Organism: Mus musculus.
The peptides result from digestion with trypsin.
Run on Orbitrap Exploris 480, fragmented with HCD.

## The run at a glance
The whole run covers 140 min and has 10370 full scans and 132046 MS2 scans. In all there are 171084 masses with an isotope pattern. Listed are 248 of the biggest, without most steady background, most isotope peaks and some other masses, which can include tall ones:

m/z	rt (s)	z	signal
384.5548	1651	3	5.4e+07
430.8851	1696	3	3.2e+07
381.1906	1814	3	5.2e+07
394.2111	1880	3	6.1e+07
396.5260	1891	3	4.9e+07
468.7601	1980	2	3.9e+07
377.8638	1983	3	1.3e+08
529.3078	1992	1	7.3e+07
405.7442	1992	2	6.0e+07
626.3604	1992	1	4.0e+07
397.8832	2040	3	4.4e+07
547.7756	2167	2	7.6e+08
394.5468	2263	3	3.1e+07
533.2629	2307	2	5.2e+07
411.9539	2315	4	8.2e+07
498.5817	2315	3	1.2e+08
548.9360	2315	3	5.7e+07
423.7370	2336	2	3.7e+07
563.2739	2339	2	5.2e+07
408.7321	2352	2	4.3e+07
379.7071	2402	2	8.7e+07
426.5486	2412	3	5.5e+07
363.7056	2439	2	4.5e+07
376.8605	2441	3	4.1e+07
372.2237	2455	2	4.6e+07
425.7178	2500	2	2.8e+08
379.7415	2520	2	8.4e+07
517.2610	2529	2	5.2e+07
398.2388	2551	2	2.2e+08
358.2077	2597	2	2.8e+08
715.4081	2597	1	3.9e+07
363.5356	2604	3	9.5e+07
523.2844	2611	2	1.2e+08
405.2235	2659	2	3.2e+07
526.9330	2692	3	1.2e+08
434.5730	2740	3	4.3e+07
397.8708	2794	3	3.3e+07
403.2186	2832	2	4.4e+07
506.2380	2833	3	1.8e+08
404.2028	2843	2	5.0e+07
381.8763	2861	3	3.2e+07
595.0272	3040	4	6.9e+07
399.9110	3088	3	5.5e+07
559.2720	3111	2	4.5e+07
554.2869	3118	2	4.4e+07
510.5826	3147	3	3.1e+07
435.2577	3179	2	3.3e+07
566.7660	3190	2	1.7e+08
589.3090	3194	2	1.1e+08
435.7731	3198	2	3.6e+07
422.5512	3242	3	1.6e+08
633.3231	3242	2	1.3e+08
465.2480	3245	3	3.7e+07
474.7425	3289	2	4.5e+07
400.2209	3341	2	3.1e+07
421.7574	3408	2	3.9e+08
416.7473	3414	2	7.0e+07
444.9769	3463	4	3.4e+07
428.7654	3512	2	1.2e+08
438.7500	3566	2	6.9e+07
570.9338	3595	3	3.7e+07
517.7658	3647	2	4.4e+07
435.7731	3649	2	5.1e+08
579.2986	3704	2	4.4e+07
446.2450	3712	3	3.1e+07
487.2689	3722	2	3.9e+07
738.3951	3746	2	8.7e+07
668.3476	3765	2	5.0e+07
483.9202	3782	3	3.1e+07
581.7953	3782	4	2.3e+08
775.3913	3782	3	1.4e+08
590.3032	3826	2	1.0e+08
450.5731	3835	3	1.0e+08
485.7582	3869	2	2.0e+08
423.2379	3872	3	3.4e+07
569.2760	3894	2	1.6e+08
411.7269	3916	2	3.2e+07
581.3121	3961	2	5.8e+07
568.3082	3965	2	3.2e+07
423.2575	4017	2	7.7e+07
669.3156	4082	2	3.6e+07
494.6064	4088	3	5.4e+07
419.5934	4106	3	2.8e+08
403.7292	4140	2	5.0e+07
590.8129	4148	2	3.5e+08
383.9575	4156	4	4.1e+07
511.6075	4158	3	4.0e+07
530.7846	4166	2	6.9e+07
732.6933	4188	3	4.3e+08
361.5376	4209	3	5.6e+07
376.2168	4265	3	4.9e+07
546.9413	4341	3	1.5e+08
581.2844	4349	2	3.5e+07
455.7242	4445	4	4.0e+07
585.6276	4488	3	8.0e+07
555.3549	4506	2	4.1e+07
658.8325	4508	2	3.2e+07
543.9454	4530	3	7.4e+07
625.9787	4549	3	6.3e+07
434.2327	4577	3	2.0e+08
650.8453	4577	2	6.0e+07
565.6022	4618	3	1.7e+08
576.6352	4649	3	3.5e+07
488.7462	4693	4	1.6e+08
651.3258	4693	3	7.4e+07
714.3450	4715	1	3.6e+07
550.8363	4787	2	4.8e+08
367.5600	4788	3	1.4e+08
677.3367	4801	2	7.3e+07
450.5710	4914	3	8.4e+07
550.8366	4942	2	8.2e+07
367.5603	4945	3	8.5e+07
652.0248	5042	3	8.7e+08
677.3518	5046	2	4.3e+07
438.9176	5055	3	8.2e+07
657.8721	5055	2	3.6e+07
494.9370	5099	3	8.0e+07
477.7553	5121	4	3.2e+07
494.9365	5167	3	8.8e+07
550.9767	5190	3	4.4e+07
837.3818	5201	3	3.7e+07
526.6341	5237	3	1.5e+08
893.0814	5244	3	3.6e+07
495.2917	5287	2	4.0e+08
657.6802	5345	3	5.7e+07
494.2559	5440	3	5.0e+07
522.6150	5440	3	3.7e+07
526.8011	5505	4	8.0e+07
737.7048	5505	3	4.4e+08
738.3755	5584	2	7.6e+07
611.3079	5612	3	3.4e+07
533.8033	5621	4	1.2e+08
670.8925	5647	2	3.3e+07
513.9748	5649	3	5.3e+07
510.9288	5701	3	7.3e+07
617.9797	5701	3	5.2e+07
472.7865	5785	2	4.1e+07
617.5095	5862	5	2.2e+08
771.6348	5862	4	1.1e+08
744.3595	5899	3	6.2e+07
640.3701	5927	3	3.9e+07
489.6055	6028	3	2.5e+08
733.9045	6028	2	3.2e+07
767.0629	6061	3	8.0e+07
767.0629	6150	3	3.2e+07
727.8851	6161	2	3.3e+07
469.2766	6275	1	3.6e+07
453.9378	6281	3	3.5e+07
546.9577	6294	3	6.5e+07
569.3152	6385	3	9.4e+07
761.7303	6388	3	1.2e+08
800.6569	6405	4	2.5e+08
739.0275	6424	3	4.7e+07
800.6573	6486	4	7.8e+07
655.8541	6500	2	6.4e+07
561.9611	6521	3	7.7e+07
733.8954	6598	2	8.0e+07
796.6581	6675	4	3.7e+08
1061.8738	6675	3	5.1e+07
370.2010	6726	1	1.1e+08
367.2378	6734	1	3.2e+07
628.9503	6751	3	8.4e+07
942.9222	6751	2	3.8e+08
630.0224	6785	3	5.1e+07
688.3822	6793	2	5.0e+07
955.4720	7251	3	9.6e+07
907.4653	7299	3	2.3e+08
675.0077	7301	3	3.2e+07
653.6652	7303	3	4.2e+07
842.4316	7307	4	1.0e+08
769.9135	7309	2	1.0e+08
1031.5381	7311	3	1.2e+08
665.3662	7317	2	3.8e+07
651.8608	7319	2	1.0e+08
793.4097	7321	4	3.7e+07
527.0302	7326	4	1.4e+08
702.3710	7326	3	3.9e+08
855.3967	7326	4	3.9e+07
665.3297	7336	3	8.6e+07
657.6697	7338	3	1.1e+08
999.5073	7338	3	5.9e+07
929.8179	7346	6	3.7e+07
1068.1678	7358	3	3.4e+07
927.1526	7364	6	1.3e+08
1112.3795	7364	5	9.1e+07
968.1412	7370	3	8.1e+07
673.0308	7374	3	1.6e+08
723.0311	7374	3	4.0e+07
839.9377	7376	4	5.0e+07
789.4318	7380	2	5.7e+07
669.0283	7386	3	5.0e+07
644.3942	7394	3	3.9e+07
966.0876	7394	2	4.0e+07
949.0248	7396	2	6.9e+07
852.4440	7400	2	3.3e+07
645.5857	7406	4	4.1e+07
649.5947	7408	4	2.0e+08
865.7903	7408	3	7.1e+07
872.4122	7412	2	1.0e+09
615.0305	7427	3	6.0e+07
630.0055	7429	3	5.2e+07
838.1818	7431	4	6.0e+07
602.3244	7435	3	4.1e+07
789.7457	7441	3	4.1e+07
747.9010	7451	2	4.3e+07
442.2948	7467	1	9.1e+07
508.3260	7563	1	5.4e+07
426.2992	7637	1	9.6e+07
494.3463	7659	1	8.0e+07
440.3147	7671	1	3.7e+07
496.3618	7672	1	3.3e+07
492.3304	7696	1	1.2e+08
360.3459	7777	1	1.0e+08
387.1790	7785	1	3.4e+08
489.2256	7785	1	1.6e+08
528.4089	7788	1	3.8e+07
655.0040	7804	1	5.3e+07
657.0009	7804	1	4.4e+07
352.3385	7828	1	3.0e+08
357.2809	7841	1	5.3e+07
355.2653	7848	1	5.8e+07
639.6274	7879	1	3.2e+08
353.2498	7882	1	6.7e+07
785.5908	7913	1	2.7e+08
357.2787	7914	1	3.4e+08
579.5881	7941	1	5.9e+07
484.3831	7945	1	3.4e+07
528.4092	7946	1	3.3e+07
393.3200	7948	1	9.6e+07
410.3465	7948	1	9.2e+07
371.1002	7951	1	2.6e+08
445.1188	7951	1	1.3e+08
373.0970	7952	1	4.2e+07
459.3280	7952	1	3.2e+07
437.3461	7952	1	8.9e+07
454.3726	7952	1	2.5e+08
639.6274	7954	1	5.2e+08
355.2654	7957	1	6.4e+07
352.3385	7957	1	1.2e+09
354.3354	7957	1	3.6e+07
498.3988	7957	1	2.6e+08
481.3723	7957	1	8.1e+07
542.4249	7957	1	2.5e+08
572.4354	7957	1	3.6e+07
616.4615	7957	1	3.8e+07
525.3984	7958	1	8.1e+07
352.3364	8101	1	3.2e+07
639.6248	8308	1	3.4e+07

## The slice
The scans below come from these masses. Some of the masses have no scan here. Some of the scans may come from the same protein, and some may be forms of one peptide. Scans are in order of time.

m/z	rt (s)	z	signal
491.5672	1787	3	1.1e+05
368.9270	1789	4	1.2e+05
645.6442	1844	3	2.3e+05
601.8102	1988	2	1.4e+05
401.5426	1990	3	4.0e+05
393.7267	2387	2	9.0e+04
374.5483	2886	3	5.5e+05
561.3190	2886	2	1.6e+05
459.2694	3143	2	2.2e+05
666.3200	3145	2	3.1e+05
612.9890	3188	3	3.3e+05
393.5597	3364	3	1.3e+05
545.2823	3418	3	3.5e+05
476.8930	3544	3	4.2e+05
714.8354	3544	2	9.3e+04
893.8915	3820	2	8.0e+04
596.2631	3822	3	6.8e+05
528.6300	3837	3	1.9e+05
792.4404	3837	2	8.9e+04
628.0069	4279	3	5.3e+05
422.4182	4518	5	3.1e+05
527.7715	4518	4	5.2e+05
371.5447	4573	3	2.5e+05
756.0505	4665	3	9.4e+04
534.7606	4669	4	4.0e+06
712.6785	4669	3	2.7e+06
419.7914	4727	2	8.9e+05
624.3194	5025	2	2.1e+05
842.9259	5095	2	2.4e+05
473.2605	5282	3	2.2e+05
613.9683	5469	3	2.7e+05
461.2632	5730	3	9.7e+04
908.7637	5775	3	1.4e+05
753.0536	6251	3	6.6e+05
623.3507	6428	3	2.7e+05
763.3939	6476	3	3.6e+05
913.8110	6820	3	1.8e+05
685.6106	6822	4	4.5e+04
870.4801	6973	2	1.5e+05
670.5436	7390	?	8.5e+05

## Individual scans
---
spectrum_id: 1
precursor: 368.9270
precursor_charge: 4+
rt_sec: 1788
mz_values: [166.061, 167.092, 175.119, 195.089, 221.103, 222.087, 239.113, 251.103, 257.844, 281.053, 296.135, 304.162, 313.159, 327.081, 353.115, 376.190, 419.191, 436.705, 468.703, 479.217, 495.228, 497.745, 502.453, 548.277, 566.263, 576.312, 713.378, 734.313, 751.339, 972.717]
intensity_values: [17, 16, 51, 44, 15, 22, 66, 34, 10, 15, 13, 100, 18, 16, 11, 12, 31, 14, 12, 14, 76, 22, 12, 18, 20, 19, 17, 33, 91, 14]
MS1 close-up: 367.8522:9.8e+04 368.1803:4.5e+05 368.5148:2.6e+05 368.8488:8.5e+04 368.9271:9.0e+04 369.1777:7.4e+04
Likeliest peptide: VDYTSGHHSISNR (99%)
From: Arylsulfatase K (Arsk, Q9D2L1)
Matched peaks:
- y1, 175.119
- y3, 376.190
- b4, 479.217
- y9++, 497.745
- y10++, 548.277
- y5, 576.312
- y6, 713.378

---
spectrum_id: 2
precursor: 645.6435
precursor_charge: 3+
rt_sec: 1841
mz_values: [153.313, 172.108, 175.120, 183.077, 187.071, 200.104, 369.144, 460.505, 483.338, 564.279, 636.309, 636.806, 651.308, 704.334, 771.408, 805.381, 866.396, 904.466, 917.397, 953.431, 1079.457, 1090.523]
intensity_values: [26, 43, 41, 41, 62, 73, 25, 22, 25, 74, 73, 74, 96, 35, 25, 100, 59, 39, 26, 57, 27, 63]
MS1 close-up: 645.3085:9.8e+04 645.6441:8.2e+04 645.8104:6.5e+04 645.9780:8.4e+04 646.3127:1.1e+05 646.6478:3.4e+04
Likeliest peptide: AQGKPVSGQESSQSPYER (90%)
From: Protein transport protein Sec31A (Sec31a, Q3UPL0)
Matched peaks:
- a2, 172.108
- y1, 175.120
- b2-NH3, 183.077
- b2, 200.104
- y4, 564.279
- y5, 651.308
- y7, 866.396
- y8, 953.431

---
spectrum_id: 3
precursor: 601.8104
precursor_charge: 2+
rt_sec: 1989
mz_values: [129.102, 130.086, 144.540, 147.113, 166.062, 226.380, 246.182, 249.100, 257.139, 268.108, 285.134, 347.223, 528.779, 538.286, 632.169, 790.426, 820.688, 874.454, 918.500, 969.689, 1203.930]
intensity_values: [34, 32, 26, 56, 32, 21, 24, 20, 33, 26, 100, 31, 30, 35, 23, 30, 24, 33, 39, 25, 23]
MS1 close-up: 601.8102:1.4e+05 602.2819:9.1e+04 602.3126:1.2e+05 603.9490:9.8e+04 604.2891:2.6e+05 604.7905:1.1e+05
Likeliest peptide: FHQEASGVTVK (99%)
From: WD repeat- and FYVE domain-containing protein 4 (Wdfy4, E9Q2M9)
Matched peaks:
- y1-H2O, 129.102
- y1-NH3, 130.086
- y1, 147.113
- y2, 246.182
- a2, 257.139
- b2, 285.134
- y3, 347.223
- y8, 790.426
- y9, 918.500

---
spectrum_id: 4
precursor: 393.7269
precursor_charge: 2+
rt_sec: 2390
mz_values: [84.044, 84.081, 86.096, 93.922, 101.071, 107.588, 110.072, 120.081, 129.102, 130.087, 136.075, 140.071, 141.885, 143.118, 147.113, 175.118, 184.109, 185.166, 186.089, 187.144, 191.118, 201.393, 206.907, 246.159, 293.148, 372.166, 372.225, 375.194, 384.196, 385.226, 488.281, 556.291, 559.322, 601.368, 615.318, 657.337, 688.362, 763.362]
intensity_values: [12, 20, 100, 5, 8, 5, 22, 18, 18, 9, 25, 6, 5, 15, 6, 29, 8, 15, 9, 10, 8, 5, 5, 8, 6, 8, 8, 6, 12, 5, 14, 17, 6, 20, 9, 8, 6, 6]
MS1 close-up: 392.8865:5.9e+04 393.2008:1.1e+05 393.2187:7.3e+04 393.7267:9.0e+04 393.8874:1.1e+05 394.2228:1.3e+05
Likeliest peptide: GQLLEAR (98%)
From: Alpha-ketoglutarate-dependent dioxygenase FTO (Fto, Q8BGW1)
Matched peaks:
- imm E-H2O, 84.044
- imm L/I, 86.096
- imm Q, 101.071
- y1, 175.118
- b2, 186.089
- y2, 246.159
- y3, 375.194
- y4, 488.281
- y5, 601.368

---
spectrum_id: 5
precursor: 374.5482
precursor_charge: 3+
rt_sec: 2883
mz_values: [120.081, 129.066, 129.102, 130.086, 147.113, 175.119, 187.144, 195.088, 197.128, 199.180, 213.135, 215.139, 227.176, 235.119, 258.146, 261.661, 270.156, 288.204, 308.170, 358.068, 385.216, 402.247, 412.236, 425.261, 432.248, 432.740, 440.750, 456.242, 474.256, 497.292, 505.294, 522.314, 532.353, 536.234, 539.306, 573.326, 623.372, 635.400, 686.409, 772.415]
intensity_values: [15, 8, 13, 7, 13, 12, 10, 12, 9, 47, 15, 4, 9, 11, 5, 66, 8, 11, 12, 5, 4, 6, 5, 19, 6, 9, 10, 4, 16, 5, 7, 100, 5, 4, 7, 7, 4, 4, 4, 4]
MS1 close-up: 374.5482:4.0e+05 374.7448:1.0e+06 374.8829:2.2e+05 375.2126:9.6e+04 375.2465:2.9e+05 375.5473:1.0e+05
Likeliest peptide: GAIGHIVPTEK (99%)
From: WD repeat- and FYVE domain-containing protein 4 (Wdfy4, E9Q2M9)
Matched peaks:
- b2, 129.066
- y1-H2O, 129.102
- y1-NH3, 130.086
- y1, 147.113
- y2-H2O, 258.146
- y7++, 412.236
- y8++, 440.750
- y4-H2O, 456.242
- y4, 474.256
- y9++, 497.292
- y5, 573.326
- y6, 686.409

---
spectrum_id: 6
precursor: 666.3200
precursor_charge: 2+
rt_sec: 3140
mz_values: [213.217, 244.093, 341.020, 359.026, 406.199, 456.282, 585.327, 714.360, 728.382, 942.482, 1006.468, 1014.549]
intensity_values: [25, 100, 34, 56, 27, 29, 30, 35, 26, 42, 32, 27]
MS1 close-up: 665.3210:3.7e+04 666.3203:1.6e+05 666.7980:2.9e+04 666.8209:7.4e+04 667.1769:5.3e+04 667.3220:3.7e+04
Likeliest peptide: VDKIEELDQEN (90%)
From: Matrin-3 (Matr3, Q8K310)
Matched peaks:
- y2-H2O, 244.093
- b4, 456.282
- b5, 585.327
- b6, 714.360
- b8, 942.482

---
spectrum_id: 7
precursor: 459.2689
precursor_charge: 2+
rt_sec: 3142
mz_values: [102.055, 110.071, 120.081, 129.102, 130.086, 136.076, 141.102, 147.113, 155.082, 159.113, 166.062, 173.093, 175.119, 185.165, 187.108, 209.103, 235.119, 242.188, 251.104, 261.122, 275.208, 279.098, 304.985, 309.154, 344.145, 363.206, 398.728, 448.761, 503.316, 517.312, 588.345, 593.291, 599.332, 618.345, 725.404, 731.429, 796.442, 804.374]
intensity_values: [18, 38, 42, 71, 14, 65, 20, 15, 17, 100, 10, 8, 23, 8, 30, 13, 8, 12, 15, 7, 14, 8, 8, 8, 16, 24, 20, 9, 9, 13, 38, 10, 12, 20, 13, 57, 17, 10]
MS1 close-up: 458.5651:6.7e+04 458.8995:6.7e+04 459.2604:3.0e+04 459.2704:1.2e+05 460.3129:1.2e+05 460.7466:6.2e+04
Likeliest peptide: SVLDDIKK (99%)
From: Transcriptional regulator ATRX (Atrx, Q61687)
Matched peaks:
- y1-H2O, 129.102
- y1-NH3, 130.086
- y1, 147.113
- a2, 159.113
- b2, 187.108
- y2, 275.208
- int. LDD, 344.145
- y4, 503.316
- y5, 618.345
- y6, 731.429
Further peaks fit a co-eluting peptide: EADYVAHATQLR, charge 3, m/z 458.57; its peaks: y1 175.119, y4 517.312, y5 588.345, y6 725.404, y7 796.442

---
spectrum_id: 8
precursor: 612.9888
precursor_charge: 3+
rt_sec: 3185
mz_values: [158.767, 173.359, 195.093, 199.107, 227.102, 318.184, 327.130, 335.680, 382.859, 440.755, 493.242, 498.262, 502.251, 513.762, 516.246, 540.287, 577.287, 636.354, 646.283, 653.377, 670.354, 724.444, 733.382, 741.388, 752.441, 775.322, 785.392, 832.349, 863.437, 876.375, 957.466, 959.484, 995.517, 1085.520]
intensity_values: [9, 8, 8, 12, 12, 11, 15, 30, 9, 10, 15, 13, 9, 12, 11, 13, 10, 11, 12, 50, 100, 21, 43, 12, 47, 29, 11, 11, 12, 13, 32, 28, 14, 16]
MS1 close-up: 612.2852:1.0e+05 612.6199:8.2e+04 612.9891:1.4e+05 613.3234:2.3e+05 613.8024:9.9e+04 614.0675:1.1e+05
Likeliest peptide: QRPASLVQDTAPAETPR (90%)
From: Heme oxygenase 1 (Hmox1, P14901)
Matched peaks:
- int. TP, 199.107
- b6-H2O++, 318.184
- y6++, 335.680
- b8++, 440.755
- b9++, 498.262
- b5, 540.287
- b6-NH3, 636.354
- b6, 653.377
- y6, 670.354
- a7, 724.444
- y7, 741.388
- b7, 752.441
- y9, 957.466
- b9, 995.517
- y10, 1085.520
Further peaks fit a co-eluting peptide: RETDGSETPEPFAAEAK, charge 3, m/z 612.29; its peaks: b6 646.283, y7 733.382, b7 775.322, y9 959.484

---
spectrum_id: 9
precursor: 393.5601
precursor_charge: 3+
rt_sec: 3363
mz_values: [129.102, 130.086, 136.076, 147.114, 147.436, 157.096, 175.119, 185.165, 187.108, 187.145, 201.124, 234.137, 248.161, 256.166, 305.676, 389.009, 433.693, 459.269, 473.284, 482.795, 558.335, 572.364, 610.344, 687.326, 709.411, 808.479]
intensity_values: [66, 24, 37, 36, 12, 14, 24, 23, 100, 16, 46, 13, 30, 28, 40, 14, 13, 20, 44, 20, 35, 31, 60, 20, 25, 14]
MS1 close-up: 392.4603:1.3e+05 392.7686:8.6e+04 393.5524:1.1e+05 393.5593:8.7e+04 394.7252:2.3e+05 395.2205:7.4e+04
Likeliest peptide: DVGVVVHGVAAR (99%)
From: Phospholipase D2 (Pld2, P97813)
Matched peaks:
- int. VG-CO, 129.102
- int. VG, 157.096
- y1, 175.119
- a2, 187.108
- int. VGV, 256.166
- y6++, 305.676
- y5, 473.284
- y10++, 482.795
- y6, 610.344
- y7, 709.411
- y8, 808.479

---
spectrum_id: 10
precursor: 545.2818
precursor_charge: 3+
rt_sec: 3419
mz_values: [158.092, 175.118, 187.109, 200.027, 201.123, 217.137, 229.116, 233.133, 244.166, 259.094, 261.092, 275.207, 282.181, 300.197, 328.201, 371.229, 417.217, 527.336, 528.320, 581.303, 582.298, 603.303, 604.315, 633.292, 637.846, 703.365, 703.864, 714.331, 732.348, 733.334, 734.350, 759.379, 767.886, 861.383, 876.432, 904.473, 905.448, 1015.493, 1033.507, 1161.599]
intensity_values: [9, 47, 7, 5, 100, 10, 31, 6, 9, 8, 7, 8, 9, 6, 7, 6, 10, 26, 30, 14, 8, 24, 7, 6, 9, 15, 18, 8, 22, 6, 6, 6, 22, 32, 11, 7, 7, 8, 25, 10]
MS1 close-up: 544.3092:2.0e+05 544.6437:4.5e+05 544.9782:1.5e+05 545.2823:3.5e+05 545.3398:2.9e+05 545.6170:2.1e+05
Likeliest peptide: VEMLKEEEEELKK (99%)
From: SH3 domain-binding protein 1 (Sh3bp1, P55194)
Matched peaks:
- a2, 201.123
- b2, 229.116
- int. EE, 259.094
- int. EM, 261.092
- y2, 275.207
- int. LKE, 371.229
- y9++, 581.303
- y10++, 637.846
- y11++, 703.365
- y11++ isotope, 703.864
- y12-NH3++, 759.379
- y12++, 767.886
- y8-H2O, 1015.493
- y8, 1033.507
- y9, 1161.599

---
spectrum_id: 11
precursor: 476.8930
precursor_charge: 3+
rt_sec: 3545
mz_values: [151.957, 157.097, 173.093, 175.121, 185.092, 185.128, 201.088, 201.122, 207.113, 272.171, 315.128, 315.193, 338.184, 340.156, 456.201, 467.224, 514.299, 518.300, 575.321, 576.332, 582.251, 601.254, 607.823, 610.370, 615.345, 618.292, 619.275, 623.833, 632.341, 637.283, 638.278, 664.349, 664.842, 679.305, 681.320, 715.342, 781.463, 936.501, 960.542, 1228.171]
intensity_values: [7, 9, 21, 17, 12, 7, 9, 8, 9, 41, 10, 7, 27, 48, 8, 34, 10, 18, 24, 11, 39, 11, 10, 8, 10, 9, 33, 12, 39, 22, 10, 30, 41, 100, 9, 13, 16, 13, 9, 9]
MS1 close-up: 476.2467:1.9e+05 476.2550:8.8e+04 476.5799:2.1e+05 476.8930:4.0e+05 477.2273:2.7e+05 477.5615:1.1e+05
Likeliest peptide: KEDYTIPDEYR (99%)
From: Matrin-3 (Matr3, Q8K310)
Matched peaks:
- y1, 175.121
- y2, 338.184
- y5++, 340.156
- y3, 467.224
- y4, 582.251
- b5-H2O, 619.275
- b5, 637.283
- y5, 679.305

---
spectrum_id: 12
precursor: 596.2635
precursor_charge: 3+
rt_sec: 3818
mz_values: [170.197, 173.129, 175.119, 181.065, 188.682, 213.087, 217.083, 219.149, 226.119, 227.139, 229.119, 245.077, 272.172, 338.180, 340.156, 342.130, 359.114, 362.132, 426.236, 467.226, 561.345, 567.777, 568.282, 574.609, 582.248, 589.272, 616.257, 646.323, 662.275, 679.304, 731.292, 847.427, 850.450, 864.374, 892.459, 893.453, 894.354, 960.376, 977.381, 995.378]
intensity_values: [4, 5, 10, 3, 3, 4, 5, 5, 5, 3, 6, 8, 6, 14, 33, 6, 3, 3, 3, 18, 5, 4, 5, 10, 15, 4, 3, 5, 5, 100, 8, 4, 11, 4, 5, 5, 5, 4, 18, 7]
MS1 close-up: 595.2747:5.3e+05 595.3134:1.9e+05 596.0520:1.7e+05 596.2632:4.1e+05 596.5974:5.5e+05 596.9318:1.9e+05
Against scan 11, the neutral mass is about 358.11 Da heavier. The peaks in common include that scan's y1, y2, y3, y4, y5 and y5++. Moved by the same mass: scan 11's b5 to 995.378 (b8 here).
Likeliest peptide: DENKEDYTIPDEYR (99%)
From: Matrin-3 (Matr3, Q8K310)
Matched peaks:
- y1, 175.119
- int. PD, 213.087
- a2, 217.083
- b2, 245.077
- y2, 338.180
- y5++, 340.156
- int. PDE, 342.130
- b3, 359.114
- y3, 467.226
- y4, 582.248
- b5, 616.257
- y5-NH3, 662.275
- y5, 679.304
- b6, 731.292
- y7, 893.453
- b7, 894.354
- b8-H2O, 977.381
- b8, 995.378

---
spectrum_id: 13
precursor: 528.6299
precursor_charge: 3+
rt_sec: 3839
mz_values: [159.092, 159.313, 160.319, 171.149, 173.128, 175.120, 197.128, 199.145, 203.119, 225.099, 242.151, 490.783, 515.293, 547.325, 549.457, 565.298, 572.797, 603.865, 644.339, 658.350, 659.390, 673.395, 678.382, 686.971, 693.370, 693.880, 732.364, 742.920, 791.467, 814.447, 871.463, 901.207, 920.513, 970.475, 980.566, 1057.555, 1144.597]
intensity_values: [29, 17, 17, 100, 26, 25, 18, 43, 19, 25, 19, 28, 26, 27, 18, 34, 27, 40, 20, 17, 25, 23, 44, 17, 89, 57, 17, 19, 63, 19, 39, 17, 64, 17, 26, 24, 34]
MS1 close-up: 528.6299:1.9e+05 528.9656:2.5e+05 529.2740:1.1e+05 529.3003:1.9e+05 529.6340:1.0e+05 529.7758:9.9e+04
Likeliest peptide: VVAAVSHELITSTTR (99%)
From: Huntingtin (Htt, P42859)
Matched peaks:
- a2, 171.149
- y1, 175.120
- b2, 199.145
- int. SH, 225.099
- int. VAA, 242.151
- y5, 565.298
- y10++, 572.797
- y6, 678.382
- y13++, 693.370
- y14++, 742.920
- y7, 791.467
- y8, 920.513
- y9, 1057.555
- y10, 1144.597

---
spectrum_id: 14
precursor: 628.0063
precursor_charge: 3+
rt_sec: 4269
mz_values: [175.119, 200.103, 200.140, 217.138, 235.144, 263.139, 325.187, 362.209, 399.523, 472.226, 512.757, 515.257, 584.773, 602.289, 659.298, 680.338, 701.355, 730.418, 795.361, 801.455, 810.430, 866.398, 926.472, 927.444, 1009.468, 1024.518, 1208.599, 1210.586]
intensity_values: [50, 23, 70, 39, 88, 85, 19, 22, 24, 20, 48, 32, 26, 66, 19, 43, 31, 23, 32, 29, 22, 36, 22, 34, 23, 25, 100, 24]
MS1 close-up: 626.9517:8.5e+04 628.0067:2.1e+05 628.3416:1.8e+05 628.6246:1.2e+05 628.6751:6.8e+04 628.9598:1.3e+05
Likeliest peptide: VYVLAKPSPPEVSGPADR (99%)
From: Tyrosine-protein phosphatase non-receptor type substrate 1 (Sirpa, P97797)
Matched peaks:
- y1, 175.119
- int. AK, 200.140
- a2, 235.144
- b2, 263.139
- b3, 362.209
- y10++, 512.757
- y5, 515.257
- y6, 602.289
- y7, 701.355
- y16++, 810.430
- y9, 927.444
- y10, 1024.518
- y12, 1208.599

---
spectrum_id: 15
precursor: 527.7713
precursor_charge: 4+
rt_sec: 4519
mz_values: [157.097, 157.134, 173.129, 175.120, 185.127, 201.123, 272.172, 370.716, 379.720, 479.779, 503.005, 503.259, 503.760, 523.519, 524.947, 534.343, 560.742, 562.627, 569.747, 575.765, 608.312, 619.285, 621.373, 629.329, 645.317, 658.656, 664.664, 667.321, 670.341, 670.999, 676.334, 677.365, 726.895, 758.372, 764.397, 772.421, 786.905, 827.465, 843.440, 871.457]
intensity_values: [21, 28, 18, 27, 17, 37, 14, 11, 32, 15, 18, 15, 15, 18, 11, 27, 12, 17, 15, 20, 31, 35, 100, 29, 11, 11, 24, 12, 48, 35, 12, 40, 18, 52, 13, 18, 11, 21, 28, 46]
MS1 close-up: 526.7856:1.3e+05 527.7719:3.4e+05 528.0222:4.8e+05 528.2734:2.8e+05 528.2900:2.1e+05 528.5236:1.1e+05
Likeliest peptide: VGEHNGGRDLDSLHSFVLR (99%)
From: Thioredoxin domain-containing protein 5 (Txndc5, Q91W90)
Matched peaks:
- b2, 157.097
- int. SL-CO, 173.129
- y1, 175.120
- int. SL, 201.123
- y6-H2O++, 370.716
- y6++, 379.720
- y8++, 479.779
- y18++++, 503.005
- y18++++ isotope, 503.259
- p-NH3++++, 523.519
- y4, 534.343
- y15+++, 562.627
- b11++, 575.765
- y16+++, 608.312
- b12++, 619.285
- y5, 621.373
- b18+++, 645.317
- b13-NH3++, 667.321
- y18+++, 670.341
- y15++, 843.440

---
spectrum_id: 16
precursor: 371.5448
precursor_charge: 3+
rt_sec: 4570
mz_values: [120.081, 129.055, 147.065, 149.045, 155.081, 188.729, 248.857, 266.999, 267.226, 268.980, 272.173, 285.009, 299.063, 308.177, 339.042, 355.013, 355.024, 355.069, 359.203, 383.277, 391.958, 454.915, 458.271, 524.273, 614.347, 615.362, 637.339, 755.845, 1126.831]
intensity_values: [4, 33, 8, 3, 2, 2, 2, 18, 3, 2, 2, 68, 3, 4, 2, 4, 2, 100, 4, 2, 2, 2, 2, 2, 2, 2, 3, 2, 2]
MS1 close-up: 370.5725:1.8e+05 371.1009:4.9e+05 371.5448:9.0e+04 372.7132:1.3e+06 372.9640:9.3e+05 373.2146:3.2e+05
Likeliest peptide: GIHFSIVSPR (90%)
From: Mediator of RNA polymerase II transcription subunit 25 (Med25, Q8VCB2)
Matched peaks:
- imm F, 120.081
- y2, 272.173
- b3, 308.177
- y3, 359.203
- y4, 458.271
- b6-H2O, 637.339

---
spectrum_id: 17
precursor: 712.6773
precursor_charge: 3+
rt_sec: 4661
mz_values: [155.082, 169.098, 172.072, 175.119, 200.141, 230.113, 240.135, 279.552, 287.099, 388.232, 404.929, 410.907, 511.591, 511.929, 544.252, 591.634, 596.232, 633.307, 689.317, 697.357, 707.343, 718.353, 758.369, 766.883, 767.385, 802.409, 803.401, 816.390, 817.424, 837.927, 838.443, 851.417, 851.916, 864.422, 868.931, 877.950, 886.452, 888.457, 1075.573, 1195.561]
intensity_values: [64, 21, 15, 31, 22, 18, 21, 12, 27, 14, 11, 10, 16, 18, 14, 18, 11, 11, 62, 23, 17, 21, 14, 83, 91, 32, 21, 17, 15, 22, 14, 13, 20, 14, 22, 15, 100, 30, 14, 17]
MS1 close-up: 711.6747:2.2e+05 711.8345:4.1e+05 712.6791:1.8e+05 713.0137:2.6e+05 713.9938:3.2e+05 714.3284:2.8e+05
Likeliest peptide: NGDLDEVKDYVAKGEDVNR (99%)
From: Myotrophin (Mtpn, P62774)
Matched peaks:
- b2, 172.072
- y1, 175.119
- b3, 287.099
- y3, 388.232
- y11++, 633.307
- y6, 689.317
- y12++, 697.357
- y14-H2O++, 802.409
- y7, 817.424
- y15++, 868.931
- y8, 888.457

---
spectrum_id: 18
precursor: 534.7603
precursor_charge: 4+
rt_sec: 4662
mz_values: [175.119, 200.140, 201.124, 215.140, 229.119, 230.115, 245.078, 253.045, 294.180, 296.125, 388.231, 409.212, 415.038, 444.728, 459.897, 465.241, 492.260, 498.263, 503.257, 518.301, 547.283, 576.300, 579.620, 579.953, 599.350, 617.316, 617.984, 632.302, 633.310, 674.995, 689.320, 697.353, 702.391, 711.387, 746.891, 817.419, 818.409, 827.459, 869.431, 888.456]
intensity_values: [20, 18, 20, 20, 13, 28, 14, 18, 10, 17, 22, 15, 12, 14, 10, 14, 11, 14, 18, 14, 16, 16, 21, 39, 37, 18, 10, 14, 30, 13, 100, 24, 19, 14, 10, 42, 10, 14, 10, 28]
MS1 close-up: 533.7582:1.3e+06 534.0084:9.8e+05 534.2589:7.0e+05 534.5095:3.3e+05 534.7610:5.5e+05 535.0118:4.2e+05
Same neutral mass as scan 17, at another charge and at about the same time. Shared peaks include scan 17's y1, y3, y6, y7, y8, y11++ and y12++.
Likeliest peptide: NGDLDEVKDYVAKGEDVNR (99%)
From: Myotrophin (Mtpn, P62774)
Matched peaks:
- y1, 175.119
- int. AK, 200.140
- int. DL-CO, 201.124
- int. DL, 229.119
- int. DE, 245.078
- y3, 388.231
- y7++, 409.212
- y8++, 444.728
- y12+++, 465.241
- y13+++, 498.263
- y4, 503.257
- y15+++, 579.620
- y15+++ isotope, 579.953
- y16+++, 617.316
- y5, 632.302
- y11++, 633.310
- y6, 689.320
- y12++, 697.353
- y13++, 746.891
- y7, 817.419
- y8, 888.456

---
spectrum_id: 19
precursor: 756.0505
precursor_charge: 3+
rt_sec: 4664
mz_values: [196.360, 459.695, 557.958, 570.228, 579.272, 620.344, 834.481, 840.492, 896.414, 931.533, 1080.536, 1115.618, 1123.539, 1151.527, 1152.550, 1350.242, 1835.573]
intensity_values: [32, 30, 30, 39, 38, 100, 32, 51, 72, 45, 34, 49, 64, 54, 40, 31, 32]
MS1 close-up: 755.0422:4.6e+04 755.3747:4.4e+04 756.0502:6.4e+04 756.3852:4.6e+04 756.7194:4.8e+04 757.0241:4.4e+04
Likeliest peptide: EASRPPEEPSAPSPTLPTQFK (90%)
From: Negative elongation factor A (Nelfa, Q8BG30)
Matched peaks:
- y5, 620.344
- y7, 834.481
- b8, 896.414
- y8, 931.533
- y10, 1115.618
- a11, 1123.539
- b11, 1151.527

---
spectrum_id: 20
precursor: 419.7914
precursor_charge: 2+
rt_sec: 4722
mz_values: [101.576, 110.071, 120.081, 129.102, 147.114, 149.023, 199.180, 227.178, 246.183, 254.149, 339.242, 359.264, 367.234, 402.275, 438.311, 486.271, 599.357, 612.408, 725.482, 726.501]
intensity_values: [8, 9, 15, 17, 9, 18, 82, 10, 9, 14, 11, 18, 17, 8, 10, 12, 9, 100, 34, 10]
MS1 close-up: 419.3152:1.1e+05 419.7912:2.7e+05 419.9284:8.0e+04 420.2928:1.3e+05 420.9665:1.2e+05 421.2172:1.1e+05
Likeliest peptide: LLGPVLVK (99%)
From: Prefoldin subunit 6 (Pfdn6, Q03958)
Matched peaks:
- y1-H2O, 129.102
- y1, 147.114
- a2, 199.180
- b2, 227.178
- y2, 246.183
- int. GPV, 254.149
- y3, 359.264
- int. LGPV, 367.234
- y6, 612.408
- y7, 725.482

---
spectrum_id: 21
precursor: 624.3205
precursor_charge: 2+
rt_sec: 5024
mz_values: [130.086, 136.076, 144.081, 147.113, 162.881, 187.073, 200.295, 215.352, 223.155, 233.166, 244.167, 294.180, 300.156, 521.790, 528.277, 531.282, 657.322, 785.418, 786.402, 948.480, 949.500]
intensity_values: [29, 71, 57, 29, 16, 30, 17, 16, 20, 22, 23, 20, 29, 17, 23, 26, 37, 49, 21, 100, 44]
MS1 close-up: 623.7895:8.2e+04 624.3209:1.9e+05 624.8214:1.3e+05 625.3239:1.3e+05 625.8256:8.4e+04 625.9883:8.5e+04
Likeliest peptide: DAIYKEFSFK (99%)
From: Pterin-4-alpha-carbinolamine dehydratase 2 (Pcbd2, Q9CZL5)
Matched peaks:
- y1-NH3, 130.086
- imm Y, 136.076
- y1, 147.113
- b2, 187.073
- y2, 294.180
- b3, 300.156
- y4, 528.277
- y8++, 531.282
- y5, 657.322
- y6, 785.418
- y7, 948.480

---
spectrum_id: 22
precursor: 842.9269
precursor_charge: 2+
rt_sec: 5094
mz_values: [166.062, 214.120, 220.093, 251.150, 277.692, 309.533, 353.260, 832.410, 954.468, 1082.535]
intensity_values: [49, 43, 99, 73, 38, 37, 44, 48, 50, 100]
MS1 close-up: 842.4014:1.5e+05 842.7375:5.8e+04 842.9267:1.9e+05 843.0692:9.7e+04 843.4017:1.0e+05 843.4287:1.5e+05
Likeliest peptide: IHPMAYQLQLQAASN (85%) or another sequence or form (15%)
From: Casein kinase II subunit beta (Csnk2b, P67871)
Matched peaks:
- y2, 220.093
- b2, 251.150
- b8, 954.468
- b9, 1082.535

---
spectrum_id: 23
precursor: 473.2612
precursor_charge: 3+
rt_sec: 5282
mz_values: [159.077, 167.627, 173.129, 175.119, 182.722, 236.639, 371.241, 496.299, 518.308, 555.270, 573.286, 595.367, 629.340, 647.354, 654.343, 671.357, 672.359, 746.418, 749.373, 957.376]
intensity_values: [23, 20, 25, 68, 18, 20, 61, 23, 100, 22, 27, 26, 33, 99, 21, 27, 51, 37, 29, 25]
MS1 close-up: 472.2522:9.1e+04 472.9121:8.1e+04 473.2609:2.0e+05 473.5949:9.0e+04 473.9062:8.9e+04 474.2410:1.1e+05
Likeliest peptide: DKLDTVVEFPVR (99%)
From: Ubiquitin carboxyl-terminal hydrolase 4 (Usp4, P35123)
Matched peaks:
- y1, 175.119
- y3, 371.241
- y4, 518.308
- b5-H2O, 555.270
- b5, 573.286
- y5-H2O, 629.340
- y5, 647.354
- b6-H2O, 654.343
- b6, 672.359
- y6, 746.418

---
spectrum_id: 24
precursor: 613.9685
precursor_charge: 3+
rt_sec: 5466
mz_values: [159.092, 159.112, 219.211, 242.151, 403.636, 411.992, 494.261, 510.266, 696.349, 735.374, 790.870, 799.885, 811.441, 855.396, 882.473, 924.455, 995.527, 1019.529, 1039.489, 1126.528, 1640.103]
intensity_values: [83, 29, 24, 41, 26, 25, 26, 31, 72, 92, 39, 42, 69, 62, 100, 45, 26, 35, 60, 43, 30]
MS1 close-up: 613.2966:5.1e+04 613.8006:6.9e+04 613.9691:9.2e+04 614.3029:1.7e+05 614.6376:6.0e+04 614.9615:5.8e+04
Likeliest peptide: LQEEASYHAFGIFAEK (90%)
From: Receptor-interacting serine/threonine-protein kinase 1 (Ripk1, Q60855)
Matched peaks:
- b2, 242.151
- y4, 494.261
- y9++, 510.266
- y14-H2O++, 790.870
- y14++, 799.885
- y7, 811.441
- y15-NH3++, 855.396
- y8, 882.473
- y9, 1019.529

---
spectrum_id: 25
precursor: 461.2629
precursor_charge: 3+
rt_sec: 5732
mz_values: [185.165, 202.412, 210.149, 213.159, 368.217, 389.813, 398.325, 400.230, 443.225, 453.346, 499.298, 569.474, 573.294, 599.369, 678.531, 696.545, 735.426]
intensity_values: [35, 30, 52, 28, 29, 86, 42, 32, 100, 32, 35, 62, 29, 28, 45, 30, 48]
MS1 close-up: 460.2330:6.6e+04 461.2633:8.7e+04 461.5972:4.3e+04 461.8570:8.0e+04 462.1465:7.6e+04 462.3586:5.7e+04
Likeliest peptide: LVFTWHVVPQR (90%)
From: Polypeptide N-acetylgalactosaminyltransferase 12 (Galnt12, Q8BGT9)
Matched peaks:
- a2, 185.165
- b2, 213.159
- y6++, 368.217
- y3, 400.230
- y4, 499.298
- y6, 735.426

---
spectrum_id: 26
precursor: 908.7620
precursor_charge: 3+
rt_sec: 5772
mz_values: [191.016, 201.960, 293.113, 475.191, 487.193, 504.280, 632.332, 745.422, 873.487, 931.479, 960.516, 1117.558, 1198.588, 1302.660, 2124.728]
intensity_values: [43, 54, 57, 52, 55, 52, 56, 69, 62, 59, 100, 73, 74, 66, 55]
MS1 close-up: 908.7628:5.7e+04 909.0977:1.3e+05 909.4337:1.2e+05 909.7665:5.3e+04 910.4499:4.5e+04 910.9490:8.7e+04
Likeliest peptide: QAEYEELMGQKDDLNSQLQESLR (90%)
From: GRIP1-associated protein 1 (Gripap1, Q8VD04)
Matched peaks:
- int. EY, 293.113
- b4-NH3, 475.191
- y4, 504.280
- y5, 632.332
- y6, 745.422
- y7, 873.487
- y8, 960.516
- y20++, 1198.588
- y11, 1302.660

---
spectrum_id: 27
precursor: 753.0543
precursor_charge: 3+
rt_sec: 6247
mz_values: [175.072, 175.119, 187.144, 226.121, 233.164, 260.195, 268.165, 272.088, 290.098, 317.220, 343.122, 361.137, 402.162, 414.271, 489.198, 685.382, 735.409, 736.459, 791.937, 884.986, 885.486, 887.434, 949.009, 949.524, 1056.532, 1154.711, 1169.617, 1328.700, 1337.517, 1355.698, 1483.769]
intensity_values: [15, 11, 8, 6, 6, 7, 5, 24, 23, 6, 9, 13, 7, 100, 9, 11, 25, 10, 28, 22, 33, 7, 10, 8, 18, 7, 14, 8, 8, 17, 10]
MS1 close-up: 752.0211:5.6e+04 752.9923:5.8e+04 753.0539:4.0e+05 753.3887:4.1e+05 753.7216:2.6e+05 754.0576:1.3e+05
Likeliest peptide: SSDAQWLTAEERDQLIPGLK (90%)
From: Pterin-4-alpha-carbinolamine dehydratase 2 (Pcbd2, Q9CZL5)
Matched peaks:
- b2, 175.072
- y2, 260.195
- int. IPG, 268.165
- b3-H2O, 272.088
- b3, 290.098
- y3, 317.220
- b4-H2O, 343.122
- b4, 361.137
- int. SDAQ, 402.162
- y4, 414.271
- b5, 489.198
- y13++, 735.409
- y14++, 791.937
- y15++, 884.986
- y15++ isotope, 885.486
- y16++, 949.009

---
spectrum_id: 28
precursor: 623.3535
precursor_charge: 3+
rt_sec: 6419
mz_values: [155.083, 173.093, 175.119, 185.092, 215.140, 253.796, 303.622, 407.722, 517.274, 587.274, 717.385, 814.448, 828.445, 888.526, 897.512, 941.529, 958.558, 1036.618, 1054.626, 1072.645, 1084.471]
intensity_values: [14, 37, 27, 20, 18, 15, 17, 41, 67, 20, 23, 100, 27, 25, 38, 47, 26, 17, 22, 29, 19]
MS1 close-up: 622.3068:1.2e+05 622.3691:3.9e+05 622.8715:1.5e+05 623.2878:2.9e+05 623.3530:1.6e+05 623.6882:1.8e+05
Likeliest peptide: KLIGSVDDLLPSLPASSR (90%)
From: Protein-tyrosine kinase 2-beta (Ptk2b, Q9QVP9)
Matched peaks:
- y1, 175.119
- int. PS, 185.092
- y8++, 407.722
- y5, 517.274
- y7, 717.385
- y8, 814.448
- b8, 828.445
- b9, 941.529
- b10-H2O, 1036.618
- b10, 1054.626

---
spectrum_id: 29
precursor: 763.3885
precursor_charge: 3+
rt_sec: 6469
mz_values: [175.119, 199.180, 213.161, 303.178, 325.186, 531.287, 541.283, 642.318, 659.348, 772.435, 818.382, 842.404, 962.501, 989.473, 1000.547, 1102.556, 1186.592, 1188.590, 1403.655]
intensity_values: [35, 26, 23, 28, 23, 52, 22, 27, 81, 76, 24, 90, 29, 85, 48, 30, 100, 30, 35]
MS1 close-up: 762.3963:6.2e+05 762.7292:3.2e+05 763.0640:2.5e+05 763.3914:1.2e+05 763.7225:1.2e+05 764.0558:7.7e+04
Likeliest peptide: GRTPETAEFLGEDLLQVEQR (99%)
From: SH3 domain-binding protein 1 (Sh3bp1, P55194)
Matched peaks:
- y1, 175.119
- y2, 303.178
- y4, 531.287
- b6, 642.318
- y5, 659.348
- y6, 772.435
- b8, 842.404
- b9, 989.473
- y8, 1000.547
- b10, 1102.556
- b13, 1403.655

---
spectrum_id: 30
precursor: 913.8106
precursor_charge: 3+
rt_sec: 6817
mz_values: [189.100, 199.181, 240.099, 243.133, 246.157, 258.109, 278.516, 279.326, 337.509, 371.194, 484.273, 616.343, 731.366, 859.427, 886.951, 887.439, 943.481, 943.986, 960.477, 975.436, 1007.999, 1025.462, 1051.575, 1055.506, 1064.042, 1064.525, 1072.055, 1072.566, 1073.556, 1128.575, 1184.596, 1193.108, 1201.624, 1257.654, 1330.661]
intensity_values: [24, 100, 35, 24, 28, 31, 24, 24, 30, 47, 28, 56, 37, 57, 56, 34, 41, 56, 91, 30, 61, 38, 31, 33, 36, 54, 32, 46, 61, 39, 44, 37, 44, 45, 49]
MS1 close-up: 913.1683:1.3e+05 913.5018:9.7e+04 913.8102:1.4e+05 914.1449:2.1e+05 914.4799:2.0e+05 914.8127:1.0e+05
Likeliest peptide: LLEQLQEIGQEKEQLTQDLQEAR (98%)
From: GRIP1-associated protein 1 (Gripap1, Q8VD04)
Matched peaks:
- a2, 199.181
- int. EQ-H2O, 240.099
- int. LE, 243.133
- y2, 246.157
- int. EQ, 258.109
- int. LEQ, 371.194
- b4, 484.273
- y5, 616.343
- y6, 731.366
- y7, 859.427
- y15++, 886.951
- y16++, 943.481
- y16++ isotope, 943.986
- y8, 960.477
- y17++, 1007.999
- y18++, 1072.055
- y18++ isotope, 1072.566
- y9, 1073.556
- y19++, 1128.575
- y10-NH3, 1184.596
- y10, 1201.624
- y11, 1330.661

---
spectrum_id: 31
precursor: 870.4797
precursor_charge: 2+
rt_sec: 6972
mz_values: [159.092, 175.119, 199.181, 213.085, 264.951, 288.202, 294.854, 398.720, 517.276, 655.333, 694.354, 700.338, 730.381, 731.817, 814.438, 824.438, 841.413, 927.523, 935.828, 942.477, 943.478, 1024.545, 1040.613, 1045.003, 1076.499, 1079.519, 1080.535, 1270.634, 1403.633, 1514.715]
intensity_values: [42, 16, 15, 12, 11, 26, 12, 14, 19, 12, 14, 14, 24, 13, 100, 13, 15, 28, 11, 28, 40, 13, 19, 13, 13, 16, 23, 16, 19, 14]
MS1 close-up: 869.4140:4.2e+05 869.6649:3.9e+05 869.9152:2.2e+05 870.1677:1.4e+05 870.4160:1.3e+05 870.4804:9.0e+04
Against scan 28, this peptide measures about 128.09 Da lighter. The peaks in common include that scan's y1, y5 and y8. Shifted by that mass: scan 28's b8 to 700.338 (b7 here).
Likeliest peptide: LIGSVDDLLPSLPASSR (90%)
From: Protein-tyrosine kinase 2-beta (Ptk2b, Q9QVP9)
Matched peaks:
- y1, 175.119
- a2, 199.181
- y8-H2O++, 398.720
- y5, 517.276
- b7, 700.338
- y8, 814.438
- y9, 927.523
- y10, 1040.613

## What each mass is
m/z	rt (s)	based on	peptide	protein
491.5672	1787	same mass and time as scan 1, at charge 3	VDYTSGHHSISNR	Arsk
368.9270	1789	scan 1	VDYTSGHHSISNR	Arsk
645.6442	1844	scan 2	AQGKPVSGQESSQSPYER	Sec31a
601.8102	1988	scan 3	FHQEASGVTVK	Wdfy4
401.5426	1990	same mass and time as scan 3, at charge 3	FHQEASGVTVK	Wdfy4
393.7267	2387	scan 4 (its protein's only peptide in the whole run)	GQLLEAR	Fto (rests on one peptide)
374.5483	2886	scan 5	GAIGHIVPTEK	Wdfy4
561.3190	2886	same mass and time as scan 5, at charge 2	GAIGHIVPTEK	Wdfy4
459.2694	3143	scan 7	SVLDDIKK	Atrx
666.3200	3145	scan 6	VDKIEELDQEN	Matr3
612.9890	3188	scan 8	QRPASLVQDTAPAETPR	Hmox1
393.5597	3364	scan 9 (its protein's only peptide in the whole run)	DVGVVVHGVAAR	Pld2 (rests on one peptide)
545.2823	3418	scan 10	VEMLKEEEEELKK	Sh3bp1
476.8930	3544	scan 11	KEDYTIPDEYR	Matr3
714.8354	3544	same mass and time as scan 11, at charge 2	KEDYTIPDEYR	Matr3
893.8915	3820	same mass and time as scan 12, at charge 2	DENKEDYTIPDEYR	Matr3
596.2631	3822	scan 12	DENKEDYTIPDEYR	Matr3
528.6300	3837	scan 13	VVAAVSHELITSTTR	Htt
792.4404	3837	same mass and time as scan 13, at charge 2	VVAAVSHELITSTTR	Htt
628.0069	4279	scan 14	VYVLAKPSPPEVSGPADR	Sirpa
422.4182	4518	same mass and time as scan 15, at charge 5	VGEHNGGRDLDSLHSFVLR	Txndc5
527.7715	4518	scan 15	VGEHNGGRDLDSLHSFVLR	Txndc5
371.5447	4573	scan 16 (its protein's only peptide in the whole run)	GIHFSIVSPR	Med25 (rests on one peptide)
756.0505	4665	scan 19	EASRPPEEPSAPSPTLPTQFK	Nelfa
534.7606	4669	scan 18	NGDLDEVKDYVAKGEDVNR	Mtpn
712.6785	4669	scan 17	NGDLDEVKDYVAKGEDVNR	Mtpn
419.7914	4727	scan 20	LLGPVLVK	Pfdn6
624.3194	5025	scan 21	DAIYKEFSFK	Pcbd2
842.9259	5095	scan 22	IHPMAYQLQLQAASN	Csnk2b
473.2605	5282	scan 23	DKLDTVVEFPVR	Usp4
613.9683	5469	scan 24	LQEEASYHAFGIFAEK	Ripk1
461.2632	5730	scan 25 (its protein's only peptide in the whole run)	LVFTWHVVPQR	Galnt12 (rests on one peptide)
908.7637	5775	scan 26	QAEYEELMGQKDDLNSQLQESLR	Gripap1
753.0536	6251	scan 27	SSDAQWLTAEERDQLIPGLK	Pcbd2
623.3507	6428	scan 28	KLIGSVDDLLPSLPASSR	Ptk2b
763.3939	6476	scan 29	GRTPETAEFLGEDLLQVEQR	Sh3bp1
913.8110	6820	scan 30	LLEQLQEIGQEKEQLTQDLQEAR	Gripap1
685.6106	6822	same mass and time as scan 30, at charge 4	LLEQLQEIGQEKEQLTQDLQEAR	Gripap1
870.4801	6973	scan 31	LIGSVDDLLPSLPASSR	Ptk2b
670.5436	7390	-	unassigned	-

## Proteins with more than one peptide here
- Scans 3 and 5: 2 peptides of WD repeat- and FYVE domain-containing protein 4 (Wdfy4, E9Q2M9). These scans cover residues 371-381 and 2874-2884 of its 3183 residues.
- Scans 6, 11 and 12: 3 peptides of Matrin-3 (Matr3, Q8K310). These scans cover residues 716-726 and 766-779 of its 846 residues.
- Scans 10 and 29: 2 peptides of SH3 domain-binding protein 1 (Sh3bp1, P55194). These scans cover residues 19-38 and 188-200 of its 680 residues.
- Scans 21 and 27: 2 peptides of Pterin-4-alpha-carbinolamine dehydratase 2 (Pcbd2, Q9CZL5). These scans cover residues 35-54 and 65-74 of its 136 residues.
- Scans 26 and 30: 2 peptides of GRIP1-associated protein 1 (Gripap1, Q8VD04). These scans cover residues 339-361 and 366-388 of its 806 residues.
- Scans 28 and 31: 2 peptides of Protein-tyrosine kinase 2-beta (Ptk2b, Q9QVP9). These scans cover residues 919-936 of its 1009 residues.